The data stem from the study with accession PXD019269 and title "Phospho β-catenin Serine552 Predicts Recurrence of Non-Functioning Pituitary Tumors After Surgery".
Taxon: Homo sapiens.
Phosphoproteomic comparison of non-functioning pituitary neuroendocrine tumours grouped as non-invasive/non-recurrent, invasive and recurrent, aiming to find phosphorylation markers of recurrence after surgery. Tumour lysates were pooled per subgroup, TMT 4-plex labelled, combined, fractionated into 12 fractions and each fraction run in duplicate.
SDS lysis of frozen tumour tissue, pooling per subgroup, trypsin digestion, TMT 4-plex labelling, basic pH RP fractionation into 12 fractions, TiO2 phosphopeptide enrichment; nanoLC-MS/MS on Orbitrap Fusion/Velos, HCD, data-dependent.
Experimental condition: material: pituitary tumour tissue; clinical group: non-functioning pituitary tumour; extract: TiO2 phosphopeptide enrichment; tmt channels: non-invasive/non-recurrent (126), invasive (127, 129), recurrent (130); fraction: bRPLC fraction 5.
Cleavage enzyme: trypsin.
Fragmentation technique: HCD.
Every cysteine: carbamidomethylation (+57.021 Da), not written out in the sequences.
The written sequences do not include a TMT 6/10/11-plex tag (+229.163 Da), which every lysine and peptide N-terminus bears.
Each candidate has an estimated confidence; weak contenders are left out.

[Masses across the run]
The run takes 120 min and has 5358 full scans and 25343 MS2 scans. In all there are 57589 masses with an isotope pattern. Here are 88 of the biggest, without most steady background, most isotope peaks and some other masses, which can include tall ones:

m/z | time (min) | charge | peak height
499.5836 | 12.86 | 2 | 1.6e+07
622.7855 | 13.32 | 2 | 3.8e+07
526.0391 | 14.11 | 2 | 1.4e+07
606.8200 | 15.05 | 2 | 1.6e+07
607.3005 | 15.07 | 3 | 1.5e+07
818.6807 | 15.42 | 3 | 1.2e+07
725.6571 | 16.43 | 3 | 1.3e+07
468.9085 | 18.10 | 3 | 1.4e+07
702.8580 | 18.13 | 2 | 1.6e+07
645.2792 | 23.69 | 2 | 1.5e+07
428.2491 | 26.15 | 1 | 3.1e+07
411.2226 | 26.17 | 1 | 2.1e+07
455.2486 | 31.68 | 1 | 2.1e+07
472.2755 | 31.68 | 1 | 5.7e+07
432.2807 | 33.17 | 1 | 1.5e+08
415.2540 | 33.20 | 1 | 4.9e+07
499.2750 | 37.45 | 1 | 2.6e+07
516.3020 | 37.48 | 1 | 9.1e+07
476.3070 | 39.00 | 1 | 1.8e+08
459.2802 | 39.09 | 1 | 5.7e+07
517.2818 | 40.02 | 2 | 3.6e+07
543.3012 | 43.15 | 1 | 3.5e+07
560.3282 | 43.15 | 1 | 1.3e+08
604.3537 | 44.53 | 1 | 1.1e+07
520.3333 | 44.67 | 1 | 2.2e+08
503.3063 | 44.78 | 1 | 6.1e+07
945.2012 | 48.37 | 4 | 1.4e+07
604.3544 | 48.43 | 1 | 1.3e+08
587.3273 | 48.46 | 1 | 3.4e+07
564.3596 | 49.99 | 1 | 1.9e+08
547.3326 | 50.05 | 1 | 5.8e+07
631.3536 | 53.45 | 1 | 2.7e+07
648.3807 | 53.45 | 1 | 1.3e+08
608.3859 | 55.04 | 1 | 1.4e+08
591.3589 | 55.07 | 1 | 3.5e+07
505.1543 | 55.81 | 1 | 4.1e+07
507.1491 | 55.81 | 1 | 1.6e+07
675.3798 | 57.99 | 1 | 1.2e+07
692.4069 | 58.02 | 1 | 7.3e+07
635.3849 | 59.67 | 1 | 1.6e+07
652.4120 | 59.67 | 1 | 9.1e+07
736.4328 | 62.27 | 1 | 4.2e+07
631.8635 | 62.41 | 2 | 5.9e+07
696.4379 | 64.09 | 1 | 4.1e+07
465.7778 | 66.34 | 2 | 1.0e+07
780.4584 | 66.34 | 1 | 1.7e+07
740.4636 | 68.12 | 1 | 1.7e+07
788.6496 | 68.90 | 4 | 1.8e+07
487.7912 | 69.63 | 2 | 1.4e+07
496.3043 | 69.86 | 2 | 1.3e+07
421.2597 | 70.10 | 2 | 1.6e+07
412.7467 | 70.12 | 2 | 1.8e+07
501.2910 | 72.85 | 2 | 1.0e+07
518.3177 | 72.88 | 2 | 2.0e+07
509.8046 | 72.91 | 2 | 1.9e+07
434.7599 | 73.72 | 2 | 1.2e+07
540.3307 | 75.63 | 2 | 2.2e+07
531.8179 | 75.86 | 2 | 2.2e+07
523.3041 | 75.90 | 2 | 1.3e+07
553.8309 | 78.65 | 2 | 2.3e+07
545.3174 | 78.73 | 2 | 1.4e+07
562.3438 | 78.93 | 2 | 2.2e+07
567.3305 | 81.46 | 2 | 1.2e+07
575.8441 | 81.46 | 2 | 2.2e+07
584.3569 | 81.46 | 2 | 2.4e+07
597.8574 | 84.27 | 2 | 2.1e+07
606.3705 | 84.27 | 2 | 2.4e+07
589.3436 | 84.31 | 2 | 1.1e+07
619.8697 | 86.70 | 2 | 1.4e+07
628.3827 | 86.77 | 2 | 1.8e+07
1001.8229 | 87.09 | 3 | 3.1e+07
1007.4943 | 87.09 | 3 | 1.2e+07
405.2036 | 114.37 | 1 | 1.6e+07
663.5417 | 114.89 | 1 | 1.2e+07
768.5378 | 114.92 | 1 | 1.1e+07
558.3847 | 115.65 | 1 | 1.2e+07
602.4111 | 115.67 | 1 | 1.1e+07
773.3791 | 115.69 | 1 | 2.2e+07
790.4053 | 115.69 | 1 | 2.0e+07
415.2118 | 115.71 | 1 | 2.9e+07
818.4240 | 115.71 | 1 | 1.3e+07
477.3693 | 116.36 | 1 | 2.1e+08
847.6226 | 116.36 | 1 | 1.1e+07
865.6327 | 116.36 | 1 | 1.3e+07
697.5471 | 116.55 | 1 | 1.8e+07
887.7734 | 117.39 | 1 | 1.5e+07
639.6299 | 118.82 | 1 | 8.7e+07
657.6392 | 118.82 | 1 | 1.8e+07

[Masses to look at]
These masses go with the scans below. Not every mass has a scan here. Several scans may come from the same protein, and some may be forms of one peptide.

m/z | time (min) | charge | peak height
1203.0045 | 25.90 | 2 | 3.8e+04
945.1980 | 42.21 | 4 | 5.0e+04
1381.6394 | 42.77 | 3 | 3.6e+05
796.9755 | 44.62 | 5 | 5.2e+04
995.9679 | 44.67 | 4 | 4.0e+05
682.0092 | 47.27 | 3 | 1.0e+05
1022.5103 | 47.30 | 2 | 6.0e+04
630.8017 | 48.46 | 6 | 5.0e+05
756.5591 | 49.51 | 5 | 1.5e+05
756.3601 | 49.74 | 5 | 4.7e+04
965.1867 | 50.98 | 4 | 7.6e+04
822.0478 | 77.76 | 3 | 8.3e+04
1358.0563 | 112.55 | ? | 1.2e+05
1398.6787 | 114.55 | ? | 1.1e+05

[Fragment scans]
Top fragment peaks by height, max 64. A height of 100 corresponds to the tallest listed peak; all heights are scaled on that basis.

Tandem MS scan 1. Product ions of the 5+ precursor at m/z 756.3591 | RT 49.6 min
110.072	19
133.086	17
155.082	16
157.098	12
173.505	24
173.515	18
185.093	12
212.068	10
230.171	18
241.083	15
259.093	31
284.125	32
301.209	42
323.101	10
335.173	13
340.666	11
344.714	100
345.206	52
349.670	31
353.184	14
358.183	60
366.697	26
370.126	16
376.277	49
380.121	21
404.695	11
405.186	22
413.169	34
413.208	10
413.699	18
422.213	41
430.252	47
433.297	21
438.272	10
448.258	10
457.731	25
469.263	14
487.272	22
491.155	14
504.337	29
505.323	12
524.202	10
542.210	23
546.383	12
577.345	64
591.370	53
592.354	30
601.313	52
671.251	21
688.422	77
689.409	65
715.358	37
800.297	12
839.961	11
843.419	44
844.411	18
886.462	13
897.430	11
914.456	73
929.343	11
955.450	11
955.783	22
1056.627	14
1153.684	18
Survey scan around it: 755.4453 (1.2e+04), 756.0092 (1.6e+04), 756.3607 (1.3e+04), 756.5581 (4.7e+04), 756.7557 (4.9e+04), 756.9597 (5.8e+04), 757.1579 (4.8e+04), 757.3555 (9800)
ID: AEGNNQAPGEEEEEEEEATNTHPPASLPSQK
Estimated probability: 0.90
From: Chromogranin-A (CHGA, P10645)
Matched peaks:
ion	m/z
y4²⁺	344.714
y4	688.422
b7	914.456
y9²⁺	577.345
y3	591.370
b4	601.313
y1	376.277
b2	430.252
b6	843.419
b1	301.209
b5	715.358
int. PGEE	413.169
int. PGE	284.125
int. EE	259.093
y2	504.337
int. PGEEE	542.210
b3	487.272
y24³⁺ iso1	955.783
int. PGEEEE	671.251
imm(H)	110.072
tag ion	230.171
y9	1153.684
int. PG	155.082
int. EE-H2O	241.083
int. PPAS	353.184
y8	1056.627
b3-H2O	469.263
a7	886.462
int. PS	185.093
int. PS-CO	157.098
y24³⁺	955.450
b7-NH3	897.430

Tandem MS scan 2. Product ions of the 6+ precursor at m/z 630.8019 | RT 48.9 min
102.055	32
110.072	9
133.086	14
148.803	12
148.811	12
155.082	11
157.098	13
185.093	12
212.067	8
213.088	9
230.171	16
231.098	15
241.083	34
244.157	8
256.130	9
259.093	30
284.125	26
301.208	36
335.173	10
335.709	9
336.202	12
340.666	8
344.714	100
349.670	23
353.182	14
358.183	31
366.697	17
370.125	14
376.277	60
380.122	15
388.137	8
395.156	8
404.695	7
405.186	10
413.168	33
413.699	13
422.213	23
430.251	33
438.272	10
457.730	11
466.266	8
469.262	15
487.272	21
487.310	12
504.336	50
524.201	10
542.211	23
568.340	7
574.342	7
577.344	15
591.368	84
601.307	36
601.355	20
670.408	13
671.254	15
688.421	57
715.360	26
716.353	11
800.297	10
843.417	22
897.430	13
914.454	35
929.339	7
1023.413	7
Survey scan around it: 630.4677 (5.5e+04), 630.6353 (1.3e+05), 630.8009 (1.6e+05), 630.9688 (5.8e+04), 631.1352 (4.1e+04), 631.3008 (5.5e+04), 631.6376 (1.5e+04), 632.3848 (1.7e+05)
ID: AEGNNQAPGEEEEEEEEATNTHPPASLPSQK with an M+2 precursor
Estimated probability: 0.85
From: Chromogranin-A (CHGA, P10645)
Matched peaks:
ion	m/z
y4²⁺	344.714
y3	591.368
y1	376.277
y4	688.421
y2	504.336
b1	301.208
b7	914.454
int. EE-H2O	241.083
b2	430.251
int. PGEE	413.168
imm(E)	102.055
int. EE	259.093
int. PGE	284.125
b5	715.360
int. PGEEE	542.211
b6	843.417
b3	487.272
tag ion	230.171
y9²⁺	577.344
int. PGEEEE	671.254
b3-H2O	469.262
int. EE-CO	231.098
int. PPAS	353.182
int. EEE-H2O	370.125
y4-H2O	670.408
int. PS-CO	157.098
b7-NH3	897.430
y4-NH3²⁺	336.202
int. PS	185.093
y2-NH3	487.310
int. PG	155.082
y4-H2O²⁺	335.709
imm(H)	110.072
int. PAS	256.130
int. PPASL	466.266
int. EEE	388.137
y2-NH3²⁺	244.157
y3-NH3	574.342
y9-H2O²⁺	568.340

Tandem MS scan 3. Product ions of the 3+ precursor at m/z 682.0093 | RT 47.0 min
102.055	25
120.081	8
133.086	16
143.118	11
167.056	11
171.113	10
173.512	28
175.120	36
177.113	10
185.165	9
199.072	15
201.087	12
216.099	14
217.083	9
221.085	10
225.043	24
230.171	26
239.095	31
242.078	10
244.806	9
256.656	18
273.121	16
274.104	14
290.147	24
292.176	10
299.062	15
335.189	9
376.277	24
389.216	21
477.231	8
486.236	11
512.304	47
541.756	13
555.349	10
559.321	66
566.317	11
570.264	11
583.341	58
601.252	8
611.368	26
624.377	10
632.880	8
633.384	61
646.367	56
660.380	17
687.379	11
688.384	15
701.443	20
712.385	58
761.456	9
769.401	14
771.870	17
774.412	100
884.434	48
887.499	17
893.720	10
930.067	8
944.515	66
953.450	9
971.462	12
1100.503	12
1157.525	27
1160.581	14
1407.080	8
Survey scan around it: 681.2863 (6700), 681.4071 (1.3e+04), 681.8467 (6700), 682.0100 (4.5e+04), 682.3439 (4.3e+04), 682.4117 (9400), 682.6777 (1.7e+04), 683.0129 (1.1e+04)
ID: GPQAEGDSEGLSQGLVDR
Estimated probability: 0.99
From: Chromogranin-A (CHGA, P10645)
Matched peaks:
ion	m/z
y7	774.412
y9	944.515
y5	559.321
b4	583.341
b5	712.385
b7	884.434
b3	512.304
y1	175.120
b10	1157.525
tag ion	230.171
imm(E)	102.055
y2	290.147
y3	389.216
y8	887.499
y2-NH3	273.121
int. SE-H2O	199.072
y11	1160.581
int. SQ	216.099
b6	769.401
int. SEG	274.104
b9	1100.503
int. AE	201.087
b8	971.462
b4-NH3	566.317
y6	687.379
int. GL-CO	143.118
a4	555.349
int. GL	171.113
int. SE	217.083
b8-H2O	953.450
y6-H2O²⁺	335.189

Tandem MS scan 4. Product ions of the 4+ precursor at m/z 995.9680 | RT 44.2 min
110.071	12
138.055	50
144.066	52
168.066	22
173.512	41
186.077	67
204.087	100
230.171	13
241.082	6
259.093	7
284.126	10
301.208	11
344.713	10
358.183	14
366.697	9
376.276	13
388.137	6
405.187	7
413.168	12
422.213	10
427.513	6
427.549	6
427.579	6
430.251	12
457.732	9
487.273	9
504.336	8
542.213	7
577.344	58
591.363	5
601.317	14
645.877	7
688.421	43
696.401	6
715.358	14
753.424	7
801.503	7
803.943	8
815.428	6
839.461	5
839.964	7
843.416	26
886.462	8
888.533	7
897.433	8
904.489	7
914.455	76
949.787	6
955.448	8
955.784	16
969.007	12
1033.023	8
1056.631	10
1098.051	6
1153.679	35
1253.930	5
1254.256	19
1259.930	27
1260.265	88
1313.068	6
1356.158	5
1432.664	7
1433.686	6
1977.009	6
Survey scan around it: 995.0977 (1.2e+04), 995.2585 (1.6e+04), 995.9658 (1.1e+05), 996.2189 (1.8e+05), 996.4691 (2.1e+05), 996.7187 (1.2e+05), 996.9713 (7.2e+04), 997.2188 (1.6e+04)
ID: AEGNNQAPGEEEEEEEEATNTHPPASLPSQK plus O-linked sugar of composition HexNAc1 (+203.079 Da), site not determined
Estimated probability: 0.90
From: Chromogranin-A (CHGA, P10645)
Matched peaks:
ion	m/z
oxonium HexNAc	204.087
Y0³⁺ iso1	1260.265
b7	914.455
oxonium HexNAc-H2O	186.077
y9²⁺	577.344
oxonium HexNAc fragment	144.066
oxonium HexNAc fragment	138.055
y4	688.421
y9	1153.679
Y0³⁺	1259.930
b6	843.416
oxonium HexNAc-2H2O	168.066
y24³⁺ iso1	955.784
b5	715.358
b4	601.317
y1	376.276
tag ion	230.171
imm(H)	110.071
b2	430.251
int. PGEE	413.168
b1	301.208
y4²⁺	344.713
y8	1056.631
int. PGE	284.126
b3	487.273
a7	886.462
y17²⁺	1033.023
y13²⁺	803.943
y24³⁺	955.448
b7-NH3	897.433
y2	504.336
int. EE	259.093
int. PGEEE	542.213
y14²⁺ iso1	839.964
y12²⁺	753.424
y5	801.503
y6	888.533
y24²⁺	1432.664
y10²⁺	645.877
a6	815.428
b22²⁺	1313.068
int. EEE	388.137
int. EE-H2O	241.082
y11²⁺	696.401
y14²⁺	839.461
y3	591.363

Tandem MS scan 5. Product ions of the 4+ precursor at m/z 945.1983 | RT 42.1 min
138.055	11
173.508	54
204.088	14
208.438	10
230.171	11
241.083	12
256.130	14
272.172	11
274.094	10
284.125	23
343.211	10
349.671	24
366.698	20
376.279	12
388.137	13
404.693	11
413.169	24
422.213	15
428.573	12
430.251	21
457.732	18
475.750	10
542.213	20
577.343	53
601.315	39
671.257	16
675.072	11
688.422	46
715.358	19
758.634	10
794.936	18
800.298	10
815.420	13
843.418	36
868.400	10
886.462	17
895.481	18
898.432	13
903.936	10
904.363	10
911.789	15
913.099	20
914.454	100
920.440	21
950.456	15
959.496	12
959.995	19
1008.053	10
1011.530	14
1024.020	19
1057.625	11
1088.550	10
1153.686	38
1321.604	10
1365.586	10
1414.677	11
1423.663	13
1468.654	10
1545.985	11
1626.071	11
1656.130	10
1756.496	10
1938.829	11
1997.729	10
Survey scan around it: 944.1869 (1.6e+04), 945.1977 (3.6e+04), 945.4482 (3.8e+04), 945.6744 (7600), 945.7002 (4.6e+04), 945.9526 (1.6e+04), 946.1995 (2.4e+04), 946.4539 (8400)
The same neutral mass as scan 1, in a different charge state, but 7 min earlier. The peaks in common include scan 1's b4, b5, b6, b7, y1, y4, y9 and y9²⁺.
ID: AEGNNQAPGEEEEEEEEATNTHPPASLPSQK
Estimated probability: 0.90
From: Chromogranin-A (CHGA, P10645)
Matched peaks:
ion	m/z
b7	914.454
y9²⁺	577.343
y4	688.422
b4	601.315
y9	1153.686
b6	843.418
int. PGEE	413.169
int. PGE	284.125
b2	430.251
int. PGEEE	542.213
y16-NH3²⁺	959.995
y17-H2O²⁺	1024.020
b5	715.358
y13-H2O²⁺	794.936
a7	886.462
int. PGEEEE	671.257
int. PAS	256.130
int. EEE	388.137
a6	815.420
y24-H2O²⁺	1423.663
y1	376.279
y16-H2O²⁺	959.496
tag ion	230.171
y18-H2O²⁺	1088.550

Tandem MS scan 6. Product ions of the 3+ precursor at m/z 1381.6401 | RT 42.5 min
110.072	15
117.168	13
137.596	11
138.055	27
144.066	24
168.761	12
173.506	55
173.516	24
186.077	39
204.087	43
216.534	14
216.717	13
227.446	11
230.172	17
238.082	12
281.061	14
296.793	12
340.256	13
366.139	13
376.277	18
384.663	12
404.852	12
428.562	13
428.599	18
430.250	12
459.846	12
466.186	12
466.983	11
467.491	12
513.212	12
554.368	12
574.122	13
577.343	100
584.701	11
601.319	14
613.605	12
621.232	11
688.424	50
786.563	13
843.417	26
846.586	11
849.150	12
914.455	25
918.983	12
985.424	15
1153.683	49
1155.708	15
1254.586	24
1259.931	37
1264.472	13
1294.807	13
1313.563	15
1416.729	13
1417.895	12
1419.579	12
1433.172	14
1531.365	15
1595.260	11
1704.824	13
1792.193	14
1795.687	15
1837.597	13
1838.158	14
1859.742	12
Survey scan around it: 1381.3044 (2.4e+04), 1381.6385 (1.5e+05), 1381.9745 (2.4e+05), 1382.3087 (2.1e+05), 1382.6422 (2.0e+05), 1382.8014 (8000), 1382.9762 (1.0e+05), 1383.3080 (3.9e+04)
ID: unassigned

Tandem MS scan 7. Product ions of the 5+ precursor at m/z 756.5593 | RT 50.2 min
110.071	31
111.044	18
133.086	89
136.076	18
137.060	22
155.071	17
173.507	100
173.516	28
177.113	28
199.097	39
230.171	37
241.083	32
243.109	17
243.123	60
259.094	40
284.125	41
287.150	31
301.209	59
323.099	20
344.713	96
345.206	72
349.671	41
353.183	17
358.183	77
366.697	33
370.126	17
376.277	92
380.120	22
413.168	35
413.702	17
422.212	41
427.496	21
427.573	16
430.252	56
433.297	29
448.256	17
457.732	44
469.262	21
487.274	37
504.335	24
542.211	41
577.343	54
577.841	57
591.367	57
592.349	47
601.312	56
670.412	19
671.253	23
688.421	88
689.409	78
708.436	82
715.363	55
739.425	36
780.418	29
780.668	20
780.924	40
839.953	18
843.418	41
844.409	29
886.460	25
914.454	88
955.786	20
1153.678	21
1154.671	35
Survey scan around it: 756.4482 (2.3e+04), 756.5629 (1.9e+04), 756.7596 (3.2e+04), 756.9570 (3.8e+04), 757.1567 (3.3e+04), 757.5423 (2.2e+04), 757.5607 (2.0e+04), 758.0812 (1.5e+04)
ID: AEGNNQAPGEEEEEEEEATNTHPPASLPSQK with an M+1 precursor
Estimated probability: 0.55
Alternatives: AEGNNQAPGEEEEEEEEATN(deam)THPPASLPSQK (0.30)
From: Chromogranin-A (CHGA, P10645)
Matched peaks for the first candidate:
ion	m/z
y4²⁺	344.713
y1	376.277
y4	688.421
b7	914.454
b1	301.209
y9²⁺ iso1	577.841
y3	591.367
b2	430.252
b4	601.312
b5	715.363
y9²⁺	577.343
int. PGEEE	542.211
b6	843.418
int. PGE	284.125
tag ion	230.171
b3	487.274
int. PGEE	413.168
y9 iso1	1154.671
imm(H)	110.071
a7	886.460
y2	504.335
int. PGEEEE	671.253
b3-H2O	469.262
y9	1153.678
y4-H2O	670.412
int. PPAS	353.183

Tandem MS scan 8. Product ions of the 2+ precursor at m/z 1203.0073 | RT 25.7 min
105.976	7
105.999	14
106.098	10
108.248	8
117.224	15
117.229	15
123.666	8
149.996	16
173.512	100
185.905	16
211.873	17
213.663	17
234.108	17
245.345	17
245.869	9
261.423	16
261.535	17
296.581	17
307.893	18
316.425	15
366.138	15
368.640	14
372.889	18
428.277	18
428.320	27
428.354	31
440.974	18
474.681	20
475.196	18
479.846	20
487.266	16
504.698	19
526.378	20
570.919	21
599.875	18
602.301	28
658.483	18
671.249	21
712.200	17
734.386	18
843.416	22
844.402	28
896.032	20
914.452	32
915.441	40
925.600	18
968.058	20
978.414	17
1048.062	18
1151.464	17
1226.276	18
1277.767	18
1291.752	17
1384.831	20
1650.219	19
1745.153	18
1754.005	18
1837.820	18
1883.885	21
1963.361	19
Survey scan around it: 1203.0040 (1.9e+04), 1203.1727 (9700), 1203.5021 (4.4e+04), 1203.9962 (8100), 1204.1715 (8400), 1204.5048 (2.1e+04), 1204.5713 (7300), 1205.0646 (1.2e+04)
Compared with scan 1, this peptide measures about 1372.76 Da lighter. Recurring here: that scan's b3, b6 and b7.
ID: AEGNNQAPGEEEEEEEEATN
Estimated probability: 0.60
From: Chromogranin-A (CHGA, P10645), if the peptide is right
Matched peaks:
ion	m/z
b7	914.452
b6	843.416
y2	234.108
b3	487.266

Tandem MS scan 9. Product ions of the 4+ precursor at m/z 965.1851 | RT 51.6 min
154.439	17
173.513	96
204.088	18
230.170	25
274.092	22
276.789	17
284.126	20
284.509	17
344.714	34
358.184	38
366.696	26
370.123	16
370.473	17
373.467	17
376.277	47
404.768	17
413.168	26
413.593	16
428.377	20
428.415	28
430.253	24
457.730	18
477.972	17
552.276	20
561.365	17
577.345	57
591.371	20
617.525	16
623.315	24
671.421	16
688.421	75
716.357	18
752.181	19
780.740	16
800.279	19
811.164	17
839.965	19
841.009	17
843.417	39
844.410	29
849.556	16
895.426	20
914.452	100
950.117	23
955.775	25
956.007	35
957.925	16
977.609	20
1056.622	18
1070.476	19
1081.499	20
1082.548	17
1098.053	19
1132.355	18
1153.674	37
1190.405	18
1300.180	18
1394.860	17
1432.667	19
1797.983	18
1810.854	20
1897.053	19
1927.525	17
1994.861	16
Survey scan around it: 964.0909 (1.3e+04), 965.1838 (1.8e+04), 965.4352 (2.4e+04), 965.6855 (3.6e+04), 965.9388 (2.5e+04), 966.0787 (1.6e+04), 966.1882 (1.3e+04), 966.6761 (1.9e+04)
Against scan 5, this peptide measures about 79.95 Da heavier. Shared peaks include scan 5's b2, b6, b7, y1, y4, y9 and y9²⁺.
ID: AEGNNQAPGEEEEEEEEAT(ph)NTHPPASLPSQK
Estimated probability: 0.50
Alternatives: AEGNNQAPGEEEEEEEEATNT(ph)HPPASLPSQK (0.35)
The fragments leave the site open.
From: Chromogranin-A (CHGA, P10645)
Matched peaks for the first candidate:
ion	m/z
b7	914.452
y4	688.421
y9²⁺	577.345
y1	376.277
b6	843.417
y9	1153.674
y4²⁺	344.714
int. PGEE	413.168
tag ion	230.170
b2	430.253
y3	591.371
int. PGE	284.126
y8	1056.622

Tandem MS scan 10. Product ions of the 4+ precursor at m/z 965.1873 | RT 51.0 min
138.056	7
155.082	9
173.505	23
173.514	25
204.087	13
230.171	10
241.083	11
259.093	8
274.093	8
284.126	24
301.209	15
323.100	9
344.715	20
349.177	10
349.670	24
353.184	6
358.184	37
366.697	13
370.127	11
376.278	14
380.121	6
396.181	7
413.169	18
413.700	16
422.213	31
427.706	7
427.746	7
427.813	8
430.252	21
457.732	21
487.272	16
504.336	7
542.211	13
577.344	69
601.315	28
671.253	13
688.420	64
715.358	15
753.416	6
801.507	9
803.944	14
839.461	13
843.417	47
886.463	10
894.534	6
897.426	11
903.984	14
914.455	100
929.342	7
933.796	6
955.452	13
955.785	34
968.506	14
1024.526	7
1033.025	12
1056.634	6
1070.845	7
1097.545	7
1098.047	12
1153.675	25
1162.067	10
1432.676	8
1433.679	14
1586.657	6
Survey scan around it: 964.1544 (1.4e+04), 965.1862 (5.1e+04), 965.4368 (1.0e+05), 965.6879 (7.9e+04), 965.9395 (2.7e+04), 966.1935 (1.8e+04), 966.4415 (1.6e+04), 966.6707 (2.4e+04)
Compared with scan 5, the neutral mass is about 79.96 Da heavier. The peaks in common include scan 5's b4, b5, b6, b7, y1, y4, y9 and y9²⁺.
ID: AEGNNQAPGEEEEEEEEAT(ph)NTHPPASLPSQK
Estimated probability: 0.80
Alternatives: AEGNNQAPGEEEEEEEEATNT(ph)HPPASLPSQK (0.10)
The fragments leave the site open.
From: Chromogranin-A (CHGA, P10645)
Matched peaks for the first candidate:
ion	m/z
b7	914.455
y9²⁺	577.344
y4	688.420
b6	843.417
b4	601.315
y9	1153.675
int. PGE	284.126
b2	430.252
y4²⁺	344.715
int. PGEE	413.169
b3	487.272
b5	715.358
b1	301.209
y1	376.278
int. PGEEE	542.211
int. PGEEEE	671.253
b7-NH3	897.426
int. EE-H2O	241.083
a7	886.463
tag ion	230.171
int. PG	155.082
y5	801.507
int. EE	259.093
y2	504.336
y8	1056.634
int. PPAS	353.184
y12²⁺	753.416

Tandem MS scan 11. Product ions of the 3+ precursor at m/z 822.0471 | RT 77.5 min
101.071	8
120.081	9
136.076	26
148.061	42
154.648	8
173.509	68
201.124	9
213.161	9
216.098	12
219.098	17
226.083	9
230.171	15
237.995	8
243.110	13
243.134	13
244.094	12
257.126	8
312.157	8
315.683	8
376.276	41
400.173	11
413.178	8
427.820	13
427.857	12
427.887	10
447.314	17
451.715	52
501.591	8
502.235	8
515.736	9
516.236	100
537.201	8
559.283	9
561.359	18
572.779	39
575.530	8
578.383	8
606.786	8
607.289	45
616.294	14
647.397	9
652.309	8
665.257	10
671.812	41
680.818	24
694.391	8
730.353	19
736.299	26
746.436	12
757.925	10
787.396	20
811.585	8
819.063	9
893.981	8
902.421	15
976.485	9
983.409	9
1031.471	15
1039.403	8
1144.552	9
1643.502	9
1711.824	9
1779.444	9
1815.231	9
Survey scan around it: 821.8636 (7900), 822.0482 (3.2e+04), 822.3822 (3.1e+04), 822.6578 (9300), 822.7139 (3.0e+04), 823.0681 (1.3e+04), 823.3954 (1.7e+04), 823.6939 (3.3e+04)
ID: HSGFEDELSEVLENQSSQAE
Estimated probability: 0.90
From: Chromogranin-A (CHGA, P10645)
Matched peaks:
ion	m/z
b7²⁺	516.236
b6²⁺	451.715
b9-H2O²⁺	607.289
y1	148.061
b10-H2O²⁺	671.812
b8²⁺	572.779
b10²⁺	680.818
b5	787.396
b11²⁺	730.353
y2	219.098
b7	1031.471
b6	902.421
tag ion	230.171
b9²⁺	616.294
int. EL	243.134
int. NQ	243.110
int. EN	244.094
int. QS	216.098
b8	1144.552
imm(F)	120.081
int. LS	201.124
int. VL	213.161
int. EN-H2O	226.083
imm(Q)	101.071

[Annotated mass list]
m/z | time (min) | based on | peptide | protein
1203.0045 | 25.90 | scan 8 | AEGNNQAPGEEEEEEEEATN (uncertain) | CHGA, if the peptide is right
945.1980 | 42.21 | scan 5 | AEGNNQAPGEEEEEEEEATNTHPPASLPSQK | CHGA
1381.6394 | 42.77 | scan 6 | unassigned | -
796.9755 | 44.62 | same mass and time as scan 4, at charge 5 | AEGNNQAPGEEEEEEEEATNTHPPASLPSQK + O-linked sugar of composition HexNAc1 (+203.079 Da) (site open) | CHGA
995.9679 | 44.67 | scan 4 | AEGNNQAPGEEEEEEEEATNTHPPASLPSQK + O-linked sugar of composition HexNAc1 (+203.079 Da) (site open) | CHGA
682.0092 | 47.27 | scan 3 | GPQAEGDSEGLSQGLVDR | CHGA
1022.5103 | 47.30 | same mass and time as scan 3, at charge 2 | GPQAEGDSEGLSQGLVDR | CHGA
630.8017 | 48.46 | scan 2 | AEGNNQAPGEEEEEEEEATNTHPPASLPSQK with an M+2 precursor | CHGA
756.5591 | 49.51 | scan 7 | AEGNNQAPGEEEEEEEEATNTHPPASLPSQK with an M+1 precursor (modification uncertain) | CHGA
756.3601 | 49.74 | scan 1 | AEGNNQAPGEEEEEEEEATNTHPPASLPSQK | CHGA
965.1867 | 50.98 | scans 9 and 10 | AEGNNQAPGEEEEEEEEAT(ph)NTHPPASLPSQK (site uncertain) | CHGA
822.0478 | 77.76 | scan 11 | HSGFEDELSEVLENQSSQAE | CHGA
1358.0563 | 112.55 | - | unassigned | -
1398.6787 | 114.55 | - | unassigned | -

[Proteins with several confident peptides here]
- Scans 1, 2, 3, 4, 5, 7, 9, 10 and 11: 3 peptides of Chromogranin-A (CHGA, P10645). These scans cover residues 97-116, 163-193 and 196-213 of its 457 residues. Scan 8 may belong here too.